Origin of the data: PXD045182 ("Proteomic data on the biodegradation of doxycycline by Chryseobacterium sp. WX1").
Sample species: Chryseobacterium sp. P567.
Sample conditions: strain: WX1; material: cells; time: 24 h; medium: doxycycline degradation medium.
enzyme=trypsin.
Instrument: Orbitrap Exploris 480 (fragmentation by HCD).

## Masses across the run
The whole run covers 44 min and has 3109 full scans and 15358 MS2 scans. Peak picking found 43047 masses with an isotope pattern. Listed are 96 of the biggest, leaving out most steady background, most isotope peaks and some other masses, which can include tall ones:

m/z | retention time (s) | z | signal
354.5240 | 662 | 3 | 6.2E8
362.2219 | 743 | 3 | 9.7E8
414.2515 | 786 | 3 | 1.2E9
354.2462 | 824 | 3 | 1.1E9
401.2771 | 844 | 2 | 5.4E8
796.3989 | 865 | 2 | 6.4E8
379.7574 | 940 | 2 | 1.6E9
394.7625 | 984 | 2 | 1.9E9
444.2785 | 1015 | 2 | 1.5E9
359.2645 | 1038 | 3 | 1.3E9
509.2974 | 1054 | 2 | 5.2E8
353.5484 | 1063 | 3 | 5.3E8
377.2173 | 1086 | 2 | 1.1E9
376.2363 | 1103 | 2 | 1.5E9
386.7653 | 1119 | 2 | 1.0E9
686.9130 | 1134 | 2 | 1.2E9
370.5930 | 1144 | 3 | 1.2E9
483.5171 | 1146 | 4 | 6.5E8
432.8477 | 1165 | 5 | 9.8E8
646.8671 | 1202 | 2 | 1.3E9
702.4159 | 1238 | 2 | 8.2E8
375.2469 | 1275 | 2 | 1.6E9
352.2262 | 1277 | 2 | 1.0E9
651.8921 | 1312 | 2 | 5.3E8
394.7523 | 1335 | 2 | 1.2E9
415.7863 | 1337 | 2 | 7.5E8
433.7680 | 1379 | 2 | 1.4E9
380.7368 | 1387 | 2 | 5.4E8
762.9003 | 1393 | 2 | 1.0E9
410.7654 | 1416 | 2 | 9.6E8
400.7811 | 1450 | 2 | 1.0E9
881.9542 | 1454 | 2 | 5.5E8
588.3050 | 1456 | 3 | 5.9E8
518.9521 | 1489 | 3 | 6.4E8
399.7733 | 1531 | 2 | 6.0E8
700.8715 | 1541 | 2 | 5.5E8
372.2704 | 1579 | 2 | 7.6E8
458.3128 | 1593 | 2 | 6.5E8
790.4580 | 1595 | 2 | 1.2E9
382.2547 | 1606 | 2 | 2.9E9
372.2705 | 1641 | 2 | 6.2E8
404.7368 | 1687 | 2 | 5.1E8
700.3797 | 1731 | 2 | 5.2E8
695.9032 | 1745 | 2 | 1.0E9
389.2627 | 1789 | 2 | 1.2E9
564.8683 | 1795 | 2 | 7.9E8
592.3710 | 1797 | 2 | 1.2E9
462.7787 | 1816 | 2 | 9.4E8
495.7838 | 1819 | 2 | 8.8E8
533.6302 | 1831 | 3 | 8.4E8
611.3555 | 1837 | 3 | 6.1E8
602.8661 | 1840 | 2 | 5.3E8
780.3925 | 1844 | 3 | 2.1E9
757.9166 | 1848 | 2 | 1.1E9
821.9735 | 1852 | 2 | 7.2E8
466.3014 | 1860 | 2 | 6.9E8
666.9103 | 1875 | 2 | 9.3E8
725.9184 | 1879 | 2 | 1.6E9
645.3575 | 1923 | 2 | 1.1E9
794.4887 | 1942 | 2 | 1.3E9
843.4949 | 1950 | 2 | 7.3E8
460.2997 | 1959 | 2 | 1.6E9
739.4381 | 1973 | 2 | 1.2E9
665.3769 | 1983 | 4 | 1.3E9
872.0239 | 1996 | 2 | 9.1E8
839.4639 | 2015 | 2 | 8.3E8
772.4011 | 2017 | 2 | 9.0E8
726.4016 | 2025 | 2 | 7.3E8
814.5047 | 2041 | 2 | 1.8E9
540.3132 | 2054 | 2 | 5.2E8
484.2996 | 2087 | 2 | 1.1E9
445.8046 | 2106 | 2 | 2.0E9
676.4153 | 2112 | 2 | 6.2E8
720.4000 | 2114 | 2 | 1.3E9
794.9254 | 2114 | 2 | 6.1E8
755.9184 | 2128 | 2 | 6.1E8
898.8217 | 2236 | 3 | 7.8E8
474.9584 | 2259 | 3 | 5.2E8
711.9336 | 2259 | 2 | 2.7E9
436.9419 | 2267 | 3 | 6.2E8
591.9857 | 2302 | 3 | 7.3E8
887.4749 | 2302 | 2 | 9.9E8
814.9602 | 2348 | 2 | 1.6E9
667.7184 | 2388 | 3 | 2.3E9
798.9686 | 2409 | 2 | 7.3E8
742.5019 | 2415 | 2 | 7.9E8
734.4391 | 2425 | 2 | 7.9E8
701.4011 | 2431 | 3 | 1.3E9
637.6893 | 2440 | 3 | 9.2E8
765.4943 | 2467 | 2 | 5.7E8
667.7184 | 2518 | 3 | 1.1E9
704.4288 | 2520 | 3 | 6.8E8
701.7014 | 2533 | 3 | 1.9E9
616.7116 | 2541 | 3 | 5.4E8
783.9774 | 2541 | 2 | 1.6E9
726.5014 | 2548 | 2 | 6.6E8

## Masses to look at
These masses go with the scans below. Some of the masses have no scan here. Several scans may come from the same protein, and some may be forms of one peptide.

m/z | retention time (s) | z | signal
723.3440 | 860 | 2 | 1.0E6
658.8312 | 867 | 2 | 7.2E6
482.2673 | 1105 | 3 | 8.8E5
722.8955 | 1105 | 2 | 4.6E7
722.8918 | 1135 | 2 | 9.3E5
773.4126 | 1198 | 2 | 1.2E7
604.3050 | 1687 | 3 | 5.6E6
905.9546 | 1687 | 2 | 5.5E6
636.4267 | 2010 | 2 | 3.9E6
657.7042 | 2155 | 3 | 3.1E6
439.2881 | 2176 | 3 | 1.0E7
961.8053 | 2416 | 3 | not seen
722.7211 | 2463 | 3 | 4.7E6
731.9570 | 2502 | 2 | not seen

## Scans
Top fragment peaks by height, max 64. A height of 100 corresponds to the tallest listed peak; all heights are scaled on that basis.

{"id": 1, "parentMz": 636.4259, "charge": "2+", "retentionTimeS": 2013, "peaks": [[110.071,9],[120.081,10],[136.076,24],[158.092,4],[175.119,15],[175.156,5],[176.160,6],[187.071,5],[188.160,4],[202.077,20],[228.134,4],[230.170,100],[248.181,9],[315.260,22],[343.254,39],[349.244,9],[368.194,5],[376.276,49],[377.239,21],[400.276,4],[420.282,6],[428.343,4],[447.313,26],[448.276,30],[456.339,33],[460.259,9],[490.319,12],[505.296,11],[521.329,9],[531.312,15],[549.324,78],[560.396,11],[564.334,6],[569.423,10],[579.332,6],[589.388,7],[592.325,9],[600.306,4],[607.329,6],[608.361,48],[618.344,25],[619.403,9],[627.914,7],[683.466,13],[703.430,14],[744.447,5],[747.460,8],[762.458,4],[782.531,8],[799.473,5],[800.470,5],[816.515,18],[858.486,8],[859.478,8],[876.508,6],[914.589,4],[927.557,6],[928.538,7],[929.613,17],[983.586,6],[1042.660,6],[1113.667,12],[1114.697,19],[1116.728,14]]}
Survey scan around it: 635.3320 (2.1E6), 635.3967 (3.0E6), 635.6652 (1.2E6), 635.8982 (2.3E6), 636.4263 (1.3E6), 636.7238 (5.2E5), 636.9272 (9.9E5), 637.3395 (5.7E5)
Assigned peaks: y1 +K[+229.1629] at 376.276; y2 +N at 490.319; y3 +V at 589.388; y4 +N at 703.430; y5 +L at 816.515; b1 +[+229.1629]-I at 343.254; b2 +I at 456.339; b3 +L at 569.423; b4 +N at 683.466; b5 +V at 782.531; a1 at 315.260; a2 at 428.343; prec-NH3^2 at 627.914; whole tag at 230.170
Rank 1: [+229.1629]-IILNVNK[+229.1629]
Estimated probability: 90%
Close rivals: n/a

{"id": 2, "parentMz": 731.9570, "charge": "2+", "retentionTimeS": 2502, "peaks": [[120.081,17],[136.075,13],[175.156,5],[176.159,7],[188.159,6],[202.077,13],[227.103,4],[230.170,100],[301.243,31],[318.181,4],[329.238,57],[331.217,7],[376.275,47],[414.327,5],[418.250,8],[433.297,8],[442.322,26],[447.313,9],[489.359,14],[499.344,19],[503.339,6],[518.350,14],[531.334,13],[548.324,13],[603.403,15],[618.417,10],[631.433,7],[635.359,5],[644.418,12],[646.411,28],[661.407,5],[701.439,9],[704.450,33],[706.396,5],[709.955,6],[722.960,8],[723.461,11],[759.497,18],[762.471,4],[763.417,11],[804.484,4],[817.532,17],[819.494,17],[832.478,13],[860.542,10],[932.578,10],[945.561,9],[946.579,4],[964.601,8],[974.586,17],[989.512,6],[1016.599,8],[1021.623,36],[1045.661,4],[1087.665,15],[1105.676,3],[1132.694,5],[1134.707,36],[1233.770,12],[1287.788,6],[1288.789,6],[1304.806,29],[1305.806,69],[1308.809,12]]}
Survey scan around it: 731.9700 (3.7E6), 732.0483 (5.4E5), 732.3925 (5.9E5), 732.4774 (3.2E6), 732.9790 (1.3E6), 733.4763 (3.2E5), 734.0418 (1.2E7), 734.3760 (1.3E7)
Assigned peaks: y1 +K[+229.1629] at 376.275; y2 +A at 447.313; y3 +A at 518.350; y4 +I at 631.433; y5 +M at 762.471; y6 +G at 819.494; y7 +L at 932.578; y8 +L at 1045.661; y9 +S at 1132.694; b1 +[+229.1629]-T at 331.217; b2 +S at 418.250; b3 +L at 531.334; b4 +L at 644.418; b5 +G at 701.439; b6 +M at 832.478; b7 +I at 945.561; b8 +A at 1016.599; a3 at 503.339; a6 at 804.484; whole tag at 230.170
Rank 1: [+229.1629]-TSLLGMIAAK[+229.1629]
Estimated probability: 99%
Close rivals: n/a

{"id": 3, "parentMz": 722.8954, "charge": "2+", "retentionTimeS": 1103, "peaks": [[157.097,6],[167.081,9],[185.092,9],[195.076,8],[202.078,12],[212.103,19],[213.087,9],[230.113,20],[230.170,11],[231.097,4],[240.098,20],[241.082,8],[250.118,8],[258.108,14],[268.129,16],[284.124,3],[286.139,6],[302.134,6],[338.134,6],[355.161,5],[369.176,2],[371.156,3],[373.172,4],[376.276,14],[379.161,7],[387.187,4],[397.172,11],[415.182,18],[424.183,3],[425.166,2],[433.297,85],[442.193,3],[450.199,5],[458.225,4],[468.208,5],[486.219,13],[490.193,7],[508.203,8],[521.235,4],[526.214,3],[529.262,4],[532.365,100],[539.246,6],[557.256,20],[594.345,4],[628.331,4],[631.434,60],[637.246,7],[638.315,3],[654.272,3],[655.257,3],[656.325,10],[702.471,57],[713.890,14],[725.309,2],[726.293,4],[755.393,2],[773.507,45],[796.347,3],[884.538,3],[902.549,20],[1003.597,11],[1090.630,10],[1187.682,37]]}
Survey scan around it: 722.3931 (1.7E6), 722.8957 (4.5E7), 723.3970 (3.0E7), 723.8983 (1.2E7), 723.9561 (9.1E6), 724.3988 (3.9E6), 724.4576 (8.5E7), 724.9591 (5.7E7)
Assigned peaks: y1 +K[+229.1629] at 376.276; y2 +G at 433.297; y3 +V at 532.365; y4 +V at 631.434; y5 +A at 702.471; y6 +A at 773.507; y7 +E at 902.549; y8 +T at 1003.597; y9 +S at 1090.630; y10 +P at 1187.682; y10^2 at 594.345; b2 +QE at 258.108; b3 +P at 355.161; b4 +S at 442.193; y7-H2O at 884.538; b2-H2O at 240.098; b2-NH3 at 241.082; b3-NH3 at 338.134; b4-H2O at 424.183; b4-NH3 at 425.166; b5-NH3 at 526.214; b6-H2O at 654.272; b6-NH3 at 655.257; b7-H2O at 725.309; b7-NH3 at 726.293; b8-H2O at 796.347; a2 at 230.113; prec-H2O^2 at 713.890; int(VG) at 157.097; int(PS-H2O) at 167.081; int(PS) at 185.092; int(TE-H2O) at 213.087; int(TE) at 231.097; int(PST-H2O) at 268.129; int(TEA-H2O) at 284.124; int(PST) at 286.139; int(TEA) at 302.134; int(TEAA) at 373.172; int(EPST) at 415.182; int(PSTEA) at 486.219; int(PSTEAA) at 557.256; whole tag at 230.170
Rank 1: QEPSTEAAVVGK[+229.1629]
Estimated probability: 99%
Close rivals: n/a

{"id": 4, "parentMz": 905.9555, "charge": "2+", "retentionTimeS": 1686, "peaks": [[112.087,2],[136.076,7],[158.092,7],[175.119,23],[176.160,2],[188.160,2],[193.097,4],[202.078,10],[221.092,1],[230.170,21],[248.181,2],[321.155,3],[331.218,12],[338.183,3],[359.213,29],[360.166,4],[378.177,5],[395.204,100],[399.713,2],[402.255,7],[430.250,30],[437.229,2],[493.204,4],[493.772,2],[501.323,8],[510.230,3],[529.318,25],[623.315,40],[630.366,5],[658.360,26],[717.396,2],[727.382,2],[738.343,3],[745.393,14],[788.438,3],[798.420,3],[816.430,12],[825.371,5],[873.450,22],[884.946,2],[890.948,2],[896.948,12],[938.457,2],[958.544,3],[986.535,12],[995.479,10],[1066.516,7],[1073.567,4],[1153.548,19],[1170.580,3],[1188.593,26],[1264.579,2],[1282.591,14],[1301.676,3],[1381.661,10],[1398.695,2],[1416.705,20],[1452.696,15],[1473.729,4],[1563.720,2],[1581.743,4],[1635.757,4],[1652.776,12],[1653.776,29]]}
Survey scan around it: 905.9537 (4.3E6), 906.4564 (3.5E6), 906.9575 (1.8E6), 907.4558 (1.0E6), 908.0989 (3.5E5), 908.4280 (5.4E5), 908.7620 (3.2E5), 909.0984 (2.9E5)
Assigned peaks: y1 +R at 175.119; y2 +Y at 338.183; y3 +G at 395.204; y4 +N[+0.9840] at 510.230; y5 +I at 623.315; y6 +D at 738.343; y7 +S at 825.371; y8 +I at 938.457; y9 +G at 995.479; y10 +A at 1066.516; y11 +S at 1153.548; y12 +E at 1282.591; y13 +V at 1381.661; y14 +A at 1452.696; b1 +[+229.1629]-E at 359.213; b2 +A at 430.250; b3 +V at 529.318; b4 +E at 658.360; b5 +S at 745.393; b6 +A at 816.430; b7 +G at 873.450; b8 +I at 986.535; b9 +S at 1073.567; b10 +D at 1188.593; b11 +I at 1301.676; b12 +N[+0.9840] at 1416.705; b13 +G at 1473.729; y1-NH3 at 158.092; y2-NH3 at 321.155; y3-NH3 at 378.177; y4-NH3 at 493.204; y12-H2O at 1264.579; b5-H2O at 727.382; b6-H2O at 798.420; b10-H2O at 1170.580; b12-H2O at 1398.695; a1 at 331.218; a2 at 402.255; a3 at 501.323; a4 at 630.366; a5 at 717.396; a6 at 788.438; a8 at 958.544; prec-H2O^2 at 896.948; int(GY-CO) at 193.097; int(GY) at 221.092; immonium R-NH3 at 112.087; immonium Y at 136.076; whole tag at 230.170
Rank 1: [+229.1629]-EAVESAGISDIN[+0.9840]GYR
Estimated probability: 99%
Close rivals: n/a

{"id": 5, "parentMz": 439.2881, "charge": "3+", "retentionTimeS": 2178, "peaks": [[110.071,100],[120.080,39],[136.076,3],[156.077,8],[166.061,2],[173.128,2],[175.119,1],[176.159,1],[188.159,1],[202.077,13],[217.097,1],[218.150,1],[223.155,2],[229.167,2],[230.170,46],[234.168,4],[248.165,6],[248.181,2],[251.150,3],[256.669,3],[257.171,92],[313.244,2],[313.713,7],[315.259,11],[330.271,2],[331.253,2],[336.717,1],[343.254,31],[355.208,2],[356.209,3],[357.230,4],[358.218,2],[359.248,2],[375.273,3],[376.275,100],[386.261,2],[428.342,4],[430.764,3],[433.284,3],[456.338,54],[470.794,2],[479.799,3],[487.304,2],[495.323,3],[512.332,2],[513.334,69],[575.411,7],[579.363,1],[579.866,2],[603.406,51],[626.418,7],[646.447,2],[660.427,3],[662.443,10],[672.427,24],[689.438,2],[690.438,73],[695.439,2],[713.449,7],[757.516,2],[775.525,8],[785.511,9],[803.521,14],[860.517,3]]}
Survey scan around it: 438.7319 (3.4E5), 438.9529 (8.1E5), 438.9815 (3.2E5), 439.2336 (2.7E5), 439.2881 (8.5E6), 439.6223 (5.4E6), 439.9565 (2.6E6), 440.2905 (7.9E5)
Assigned peaks: y1 +K[+229.1629] at 376.275; y2 +H at 513.334; y2^2 at 257.171; y3 +L at 626.418; y3^2 at 313.713; y4 +S at 713.449; y4^2 at 357.230; y5 +F at 860.517; y5^2 at 430.764; y6^2 +L at 487.304; b1 +[+229.1629]-I at 343.254; b2 +L at 456.338; b3 +F at 603.406; b4 +S at 690.438; b5 +L at 803.521; b6^2 +H at 470.794; y1-NH3 at 359.248; y2-H2O at 495.323; y4-H2O at 695.439; b4-H2O at 672.427; b5-H2O at 785.511; a1 at 315.259; a2 at 428.342; a3 at 575.411; a4 at 662.443; a5 at 775.525; prec-H2O^3 at 433.284; int(LH-CO) at 223.155; int(LH) at 251.150; immonium H at 110.071; immonium F at 120.080; whole tag at 230.170
Rank 1: [+229.1629]-ILFSLHK[+229.1629]
Estimated probability: 99%
Close rivals: n/a

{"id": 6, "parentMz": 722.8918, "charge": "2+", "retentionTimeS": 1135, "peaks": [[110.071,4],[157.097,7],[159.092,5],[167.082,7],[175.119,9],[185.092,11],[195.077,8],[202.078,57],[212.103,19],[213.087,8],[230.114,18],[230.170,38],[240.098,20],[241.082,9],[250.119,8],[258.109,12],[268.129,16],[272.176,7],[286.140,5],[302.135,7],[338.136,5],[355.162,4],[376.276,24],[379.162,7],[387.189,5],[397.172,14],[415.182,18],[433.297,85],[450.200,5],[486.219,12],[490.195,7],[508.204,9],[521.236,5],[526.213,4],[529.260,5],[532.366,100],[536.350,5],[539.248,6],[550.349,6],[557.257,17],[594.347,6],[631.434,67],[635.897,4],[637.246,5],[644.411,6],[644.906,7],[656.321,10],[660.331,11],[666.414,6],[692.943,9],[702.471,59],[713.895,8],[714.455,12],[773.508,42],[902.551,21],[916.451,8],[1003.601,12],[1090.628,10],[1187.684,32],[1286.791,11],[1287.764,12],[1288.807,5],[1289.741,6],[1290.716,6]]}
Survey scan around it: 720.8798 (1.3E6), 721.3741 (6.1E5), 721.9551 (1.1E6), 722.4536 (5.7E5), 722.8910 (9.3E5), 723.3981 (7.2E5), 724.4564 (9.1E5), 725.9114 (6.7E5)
Same precursor as scan 3. Shared peaks include scan 3's y4, y5, y6, y7, y8, y9, y10 and y10^2.
Assigned peaks: y1 +K[+229.1629] at 376.276; y2 +G at 433.297; y3 +V at 532.366; y4 +V at 631.434; y5 +A at 702.471; y6 +A at 773.508; y7 +E at 902.551; y8 +T at 1003.601; y9 +S at 1090.628; y10 +P at 1187.684; y10^2 at 594.347; b2 +QE at 258.109; b3 +P at 355.162; b2-H2O at 240.098; b2-NH3 at 241.082; b3-NH3 at 338.136; b5-NH3 at 526.213; a2 at 230.114; prec-H2O^2 at 713.895; int(VG) at 157.097; int(PS-H2O) at 167.082; int(PS) at 185.092; int(PST-H2O) at 268.129; int(PST) at 286.140; int(TEA) at 302.135; int(EPST) at 415.182; int(PSTEA) at 486.219; int(PSTEAA) at 557.257; whole tag at 230.170
Rank 1: QEPSTEAAVVGK[+229.1629]
Estimated probability: 90%
Close rivals: n/a

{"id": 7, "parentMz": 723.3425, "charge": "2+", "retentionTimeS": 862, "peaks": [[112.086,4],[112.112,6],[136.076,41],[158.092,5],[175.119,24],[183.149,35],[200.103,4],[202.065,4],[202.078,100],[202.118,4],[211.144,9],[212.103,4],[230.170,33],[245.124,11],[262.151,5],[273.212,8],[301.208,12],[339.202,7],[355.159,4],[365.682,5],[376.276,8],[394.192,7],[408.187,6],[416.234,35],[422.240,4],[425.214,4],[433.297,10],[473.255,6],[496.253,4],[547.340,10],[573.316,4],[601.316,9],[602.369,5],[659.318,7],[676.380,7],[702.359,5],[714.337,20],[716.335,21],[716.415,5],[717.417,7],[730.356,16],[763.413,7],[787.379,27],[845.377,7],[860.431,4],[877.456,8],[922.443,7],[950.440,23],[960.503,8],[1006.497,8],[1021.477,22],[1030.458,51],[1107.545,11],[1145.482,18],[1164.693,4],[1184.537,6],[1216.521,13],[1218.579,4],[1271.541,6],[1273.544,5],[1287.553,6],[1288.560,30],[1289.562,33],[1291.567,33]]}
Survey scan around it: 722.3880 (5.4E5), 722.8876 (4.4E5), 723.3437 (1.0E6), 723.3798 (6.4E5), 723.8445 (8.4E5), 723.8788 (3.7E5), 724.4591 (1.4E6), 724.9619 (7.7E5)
Assigned peaks: y1 +R at 175.119; y2 +S at 262.151; y3 +Y at 425.214; y4 +A at 496.253; y5 +Y at 659.318; y6 +G at 716.335; y7 +E at 845.377; y9 +GQ at 1030.458; y10 +D at 1145.482; b1 +[+229.1629]-A at 301.208; b2 +D at 416.234; b3 +G at 473.255; b4 +Q at 601.316; b5 +E at 730.356; b6 +G at 787.379; b7 +Y at 950.440; b8 +A at 1021.477; b9 +Y at 1184.537; y1-NH3 at 158.092; y2-NH3 at 245.124; y3-NH3 at 408.187; a1 at 273.212; a4 at 573.316; a5 at 702.359; a7 at 922.443; prec-H2O^2 at 714.337; immonium R-NH3 at 112.086; immonium Y at 136.076; whole tag at 230.170
Rank 1: [+229.1629]-ADGQEGYAYSR
Estimated probability: 90%
Close rivals: n/a

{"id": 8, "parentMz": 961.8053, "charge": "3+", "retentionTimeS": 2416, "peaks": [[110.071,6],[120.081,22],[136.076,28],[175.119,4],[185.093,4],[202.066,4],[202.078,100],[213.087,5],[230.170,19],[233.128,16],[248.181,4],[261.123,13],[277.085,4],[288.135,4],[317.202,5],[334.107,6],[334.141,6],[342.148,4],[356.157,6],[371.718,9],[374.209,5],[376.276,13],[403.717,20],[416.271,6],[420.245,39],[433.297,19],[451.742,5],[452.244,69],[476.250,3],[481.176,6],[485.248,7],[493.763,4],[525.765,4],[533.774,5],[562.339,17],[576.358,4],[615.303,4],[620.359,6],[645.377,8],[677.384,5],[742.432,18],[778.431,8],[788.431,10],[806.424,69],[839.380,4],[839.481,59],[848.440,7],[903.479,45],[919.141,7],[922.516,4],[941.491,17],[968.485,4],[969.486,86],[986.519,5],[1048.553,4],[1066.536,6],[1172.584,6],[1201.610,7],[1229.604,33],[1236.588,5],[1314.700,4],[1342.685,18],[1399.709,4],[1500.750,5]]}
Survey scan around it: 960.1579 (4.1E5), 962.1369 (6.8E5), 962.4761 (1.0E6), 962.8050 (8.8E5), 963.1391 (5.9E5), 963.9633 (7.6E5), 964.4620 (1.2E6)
Assigned peaks: y1 +K[+229.1629] at 376.276; y2 +G at 433.297; y3 +E at 562.339; y5^2 +PM[+15.9949] at 403.717; y6 +P at 903.479; y6^2 at 452.244; y7^2 +M[+15.9949] at 525.765; y9 +GE at 1236.588; b1 +[+229.1629]-S at 317.202; b2 +V at 416.271; b4 +FG at 620.359; b5 +G at 677.384; b6 +E at 806.424; b7 +Y at 969.486; b8 +P at 1066.536; b9 +Y at 1229.604; b10 +I at 1342.685; b11 +G at 1399.709; b12 +T at 1500.750; y4-CH4SO at 645.377; y5-CH4SO at 742.432; y5-CH4SO^2 at 371.718; y6-CH4SO at 839.481; y6-CH4SO^2 at 420.245; y7-CH4SO at 986.519; y7-CH4SO^2 at 493.763; y9-CH4SO at 1172.584; a6 at 778.431; a7 at 941.491; a9 at 1201.610; a10 at 1314.700; int(YP-CO) at 233.128; int(YP) at 261.123; int(EM[+15.9949]) at 277.085; int(GEM[+15.9949]) at 334.107; int(FGE) at 334.141; int(M[+15.9949]PP) at 342.148; int(PYI) at 374.209; int(FGEM[+15.9949]) at 481.176; immonium F at 120.081; immonium Y at 136.076; whole tag at 230.170
Rank 1: [+229.1629]-SVFGGEYPYIGTFGEM[+15.9949]PPM[+15.9949]EGK[+229.1629]
Estimated probability: 99%
Close rivals: n/a

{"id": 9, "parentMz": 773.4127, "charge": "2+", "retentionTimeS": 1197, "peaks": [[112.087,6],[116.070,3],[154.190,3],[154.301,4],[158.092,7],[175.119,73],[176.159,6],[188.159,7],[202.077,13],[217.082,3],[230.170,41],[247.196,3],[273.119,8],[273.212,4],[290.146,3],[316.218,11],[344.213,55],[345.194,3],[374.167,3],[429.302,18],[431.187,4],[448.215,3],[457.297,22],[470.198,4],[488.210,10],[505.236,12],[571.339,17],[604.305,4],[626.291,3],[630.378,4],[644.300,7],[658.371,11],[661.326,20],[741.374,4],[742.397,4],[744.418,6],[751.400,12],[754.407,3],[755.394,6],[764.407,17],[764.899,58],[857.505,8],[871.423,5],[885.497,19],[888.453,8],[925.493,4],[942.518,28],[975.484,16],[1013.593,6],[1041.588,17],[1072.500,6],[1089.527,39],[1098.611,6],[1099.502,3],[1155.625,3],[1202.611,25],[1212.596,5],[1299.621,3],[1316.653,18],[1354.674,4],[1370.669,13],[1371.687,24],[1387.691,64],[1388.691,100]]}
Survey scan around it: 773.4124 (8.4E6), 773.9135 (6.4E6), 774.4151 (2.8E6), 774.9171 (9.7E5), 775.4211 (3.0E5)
Assigned peaks: y1 +R at 175.119; y2 +D at 290.146; y4 +GT at 448.215; y5 +G at 505.236; y9 at 888.453; y10 +S at 975.484; y11 +N at 1089.527; y12 +I at 1202.611; b1 +[+229.1629]-N at 344.213; b2 +I at 457.297; b3 +N at 571.339; b4 +S at 658.371; b8 at 1041.588; b9 +G at 1098.611; b10 +G at 1155.625; y1-NH3 at 158.092; y2-NH3 at 273.119; y3-NH3 at 374.167; y4-NH3 at 431.187; y5-NH3 at 488.210; y9-NH3 at 871.423; y11-NH3 at 1072.500; b5-H2O at 754.407; b5-NH3 at 755.394; b12-NH3 at 1354.674; a1 at 316.218; a2 at 429.302; a4 at 630.378; a8 at 1013.593; prec-H2O^2 at 764.407; prec-NH3^2 at 764.899; int(TD) at 217.082; immonium R-NH3 at 112.087; whole tag at 230.170
Rank 1: [+229.1629]-NINSNVGIGGTDR
Estimated probability: 99%
Close rivals: n/a

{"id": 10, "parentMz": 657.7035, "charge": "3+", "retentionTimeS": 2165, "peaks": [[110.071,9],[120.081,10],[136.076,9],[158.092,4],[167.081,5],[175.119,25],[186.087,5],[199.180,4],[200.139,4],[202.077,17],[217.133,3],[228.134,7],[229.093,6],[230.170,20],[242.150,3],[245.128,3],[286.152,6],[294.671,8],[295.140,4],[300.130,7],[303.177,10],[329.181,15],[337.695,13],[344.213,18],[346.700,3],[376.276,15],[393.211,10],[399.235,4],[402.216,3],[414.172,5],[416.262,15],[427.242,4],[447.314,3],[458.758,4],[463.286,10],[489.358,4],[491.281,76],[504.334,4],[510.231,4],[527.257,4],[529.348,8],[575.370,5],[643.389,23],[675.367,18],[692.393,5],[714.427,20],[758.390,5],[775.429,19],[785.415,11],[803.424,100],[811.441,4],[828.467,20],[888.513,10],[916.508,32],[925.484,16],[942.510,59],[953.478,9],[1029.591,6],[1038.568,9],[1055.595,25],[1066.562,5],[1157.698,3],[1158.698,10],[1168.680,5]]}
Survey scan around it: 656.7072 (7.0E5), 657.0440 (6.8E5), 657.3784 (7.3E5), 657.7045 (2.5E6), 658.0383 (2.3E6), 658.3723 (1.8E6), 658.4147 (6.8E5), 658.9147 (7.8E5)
Assigned peaks: y1 +R at 175.119; y2 +Q at 303.177; y3 +I at 416.262; y4 +I at 529.348; y5 +N at 643.389; y6 +A at 714.427; y7 +N at 828.467; y8 +N at 942.510; y9 +I at 1055.595; y10 +I at 1168.680; y12^2 +SQ at 692.393; b1 +[+229.1629]-N at 344.213; b2 +F at 491.281; b4 +PS at 675.367; b5 +Q at 803.424; b6 +I at 916.508; b7 +I at 1029.591; y1-NH3 at 158.092; y2-NH3 at 286.152; y3-NH3 at 399.235; y7-NH3 at 811.441; y8-NH3 at 925.484; y9-NH3 at 1038.568; b5-H2O at 785.415; a2 at 463.286; a5 at 775.429; a6 at 888.513; int(NA) at 186.087; int(IN-CO) at 200.139; int(FP-CO) at 217.133; int(IN) at 228.134; int(NN) at 229.093; int(QI) at 242.150; int(FP) at 245.128; int(NNA) at 300.130; int(SQI) at 329.181; int(NNAN) at 414.172; immonium F at 120.081; whole tag at 230.170
Rank 1: [+229.1629]-NFPSQIINNANIIQR
Estimated probability: 99%
Close rivals: n/a

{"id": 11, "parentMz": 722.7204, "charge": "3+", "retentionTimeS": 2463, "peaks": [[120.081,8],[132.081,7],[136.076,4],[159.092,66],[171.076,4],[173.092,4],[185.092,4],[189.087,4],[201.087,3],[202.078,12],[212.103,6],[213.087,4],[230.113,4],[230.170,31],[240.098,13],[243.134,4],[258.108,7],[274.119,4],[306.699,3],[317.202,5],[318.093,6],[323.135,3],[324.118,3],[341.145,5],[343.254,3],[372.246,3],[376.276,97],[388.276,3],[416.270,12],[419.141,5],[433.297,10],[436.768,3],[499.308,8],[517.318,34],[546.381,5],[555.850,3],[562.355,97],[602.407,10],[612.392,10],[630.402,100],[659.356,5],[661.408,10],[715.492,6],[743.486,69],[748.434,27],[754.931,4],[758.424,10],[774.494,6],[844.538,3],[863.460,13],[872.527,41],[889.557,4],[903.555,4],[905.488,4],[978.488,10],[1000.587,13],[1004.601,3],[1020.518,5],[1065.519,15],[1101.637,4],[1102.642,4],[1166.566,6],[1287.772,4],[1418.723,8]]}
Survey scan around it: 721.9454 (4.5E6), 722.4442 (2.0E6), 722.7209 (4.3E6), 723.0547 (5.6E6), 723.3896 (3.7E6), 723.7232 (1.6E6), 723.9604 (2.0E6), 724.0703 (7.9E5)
Assigned peaks: y1 +K[+229.1629] at 376.276; y2 +W at 562.355; y3 +W at 748.434; y4 +D at 863.460; y5 +D at 978.488; y6 +S at 1065.519; y7 +T at 1166.566; b1 +[+229.1629]-S at 317.202; b2 +V at 416.270; b3 +T at 517.318; b4 +L at 630.402; b5 +I at 743.486; b6 +E at 872.527; b7 +Q at 1000.587; b8 +T at 1101.637; b11 +SDD at 1418.723; b3-H2O at 499.308; b4-H2O at 612.392; a2 at 388.276; a4 at 602.407; a5 at 715.492; a6 at 844.538; int(TS-H2O) at 171.076; int(TS) at 189.087; int(QT-H2O) at 212.103; int(QT) at 230.113; int(EQ-H2O) at 240.098; int(IE) at 243.134; int(EQ) at 258.108; int(SDD) at 318.093; int(TSDD) at 419.141; immonium W at 159.092; whole tag at 230.170; b8 M+1 at 1102.642
Rank 1: [+229.1629]-SVTLIEQTSDDWWK[+229.1629]
Estimated probability: 99%
Close rivals: n/a

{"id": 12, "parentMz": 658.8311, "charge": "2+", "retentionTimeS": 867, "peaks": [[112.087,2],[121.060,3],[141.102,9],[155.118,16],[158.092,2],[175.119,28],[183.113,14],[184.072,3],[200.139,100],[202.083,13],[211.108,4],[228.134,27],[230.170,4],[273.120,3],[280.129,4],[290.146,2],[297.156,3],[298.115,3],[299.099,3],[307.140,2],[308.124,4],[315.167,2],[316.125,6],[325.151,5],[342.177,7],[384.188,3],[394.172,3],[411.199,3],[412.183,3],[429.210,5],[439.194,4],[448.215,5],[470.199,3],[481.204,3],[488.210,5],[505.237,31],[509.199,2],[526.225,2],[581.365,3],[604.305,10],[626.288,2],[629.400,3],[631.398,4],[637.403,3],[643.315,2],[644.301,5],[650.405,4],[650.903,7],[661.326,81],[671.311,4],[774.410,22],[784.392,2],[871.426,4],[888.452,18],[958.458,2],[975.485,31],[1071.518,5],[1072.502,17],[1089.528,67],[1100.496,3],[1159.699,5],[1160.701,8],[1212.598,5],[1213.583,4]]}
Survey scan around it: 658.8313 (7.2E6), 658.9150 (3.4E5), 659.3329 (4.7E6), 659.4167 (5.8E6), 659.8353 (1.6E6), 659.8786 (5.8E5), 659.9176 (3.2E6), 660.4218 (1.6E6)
Relative to scan 9, the neutral mass is about 229.16 Da lighter. Recurring here: scan 9's y1, y2, y4, y5, y9, y10 and y11. Moved by the same mass: that scan's b2 to 228.134, b3 to 342.177, b4 to 429.210.
Assigned peaks: y1 +R at 175.119; y2 +D at 290.146; y4 +GT at 448.215; y5 +G at 505.237; y8 +VGI at 774.410; y9 +N at 888.452; y10 +S at 975.485; y11 +N at 1089.528; b2 +NI at 228.134; b3 +N at 342.177; b4 +S at 429.210; y1-NH3 at 158.092; y2-NH3 at 273.120; y5-NH3 at 488.210; y9-NH3 at 871.426; y10-NH3 at 958.458; y11-H2O at 1071.518; y11-NH3 at 1072.502; b2-NH3 at 211.108; b3-NH3 at 325.151; b4-H2O at 411.199; b4-NH3 at 412.183; b5-NH3 at 526.225; a2 at 200.139; int(NS-H2O) at 184.072; int(NS) at 202.083; int(INS-H2O) at 297.156; int(NSN-H2O) at 298.115; int(INS) at 315.167; int(NSN) at 316.125; immonium R-NH3 at 112.087
Rank 1: NINSNVGIGGTDR
Estimated probability: 99%
Close rivals: n/a

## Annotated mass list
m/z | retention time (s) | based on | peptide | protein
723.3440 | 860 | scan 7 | [+229.1629]-ADGQEGYAYSR | SH3 domain-containing protein (A0A411DJK0)
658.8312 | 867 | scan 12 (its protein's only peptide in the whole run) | NINSNVGIGGTDR | C1q domain-containing protein (A0A411DMK5) (rests on one peptide)
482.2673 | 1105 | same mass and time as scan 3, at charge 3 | QEPSTEAAVVGK[+229.1629] | SH3 domain-containing protein (A0A411DJK0)
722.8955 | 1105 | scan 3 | QEPSTEAAVVGK[+229.1629] | SH3 domain-containing protein (A0A411DJK0)
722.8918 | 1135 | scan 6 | QEPSTEAAVVGK[+229.1629] | SH3 domain-containing protein (A0A411DJK0)
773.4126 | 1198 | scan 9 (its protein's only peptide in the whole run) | [+229.1629]-NINSNVGIGGTDR | C1q domain-containing protein (A0A411DMK5) (rests on one peptide)
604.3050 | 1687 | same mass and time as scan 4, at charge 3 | [+229.1629]-EAVESAGISDIN[+0.9840]GYR | Beta-ACP synthase (A0A0N0IWF9)
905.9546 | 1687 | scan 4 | [+229.1629]-EAVESAGISDIN[+0.9840]GYR | Beta-ACP synthase (A0A0N0IWF9)
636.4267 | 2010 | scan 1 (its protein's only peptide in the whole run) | [+229.1629]-IILNVNK[+229.1629] | GCN5 family acetyltransferase (A0A0N1KS30) (rests on one peptide)
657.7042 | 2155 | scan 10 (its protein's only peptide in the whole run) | [+229.1629]-NFPSQIINNANIIQR | lptC (rests on one peptide)
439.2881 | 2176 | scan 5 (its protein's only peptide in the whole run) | [+229.1629]-ILFSLHK[+229.1629] | Uncharacterized protein (A0A1Z3W6D0) (rests on one peptide)
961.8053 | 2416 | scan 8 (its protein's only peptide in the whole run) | [+229.1629]-SVFGGEYPYIGTFGEM[+15.9949]PPM[+15.9949]EGK[+229.1629] | VOC family protein (A0A411DIH7) (rests on one peptide)
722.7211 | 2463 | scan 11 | [+229.1629]-SVTLIEQTSDDWWK[+229.1629] | SH3 domain-containing protein (A0A411DJK0)
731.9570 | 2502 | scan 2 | [+229.1629]-TSLLGMIAAK[+229.1629] | Beta-ACP synthase (A0A0N0IWF9)

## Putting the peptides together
- Scans 2 and 4: 2 peptides of Beta-ACP synthase (AOB46_09195, A0A0N0IWF9, Chryseobacterium indologenes). These scans cover residues 75-99 of its 399 residues.
- Scans 3, 6, 7 and 11: 3 peptides of SH3 domain-containing protein (EU348_04815, A0A411DJK0, Chryseobacterium indologenes). These scans cover residues 91-102, 108-121 and 125-135 of its 139 residues.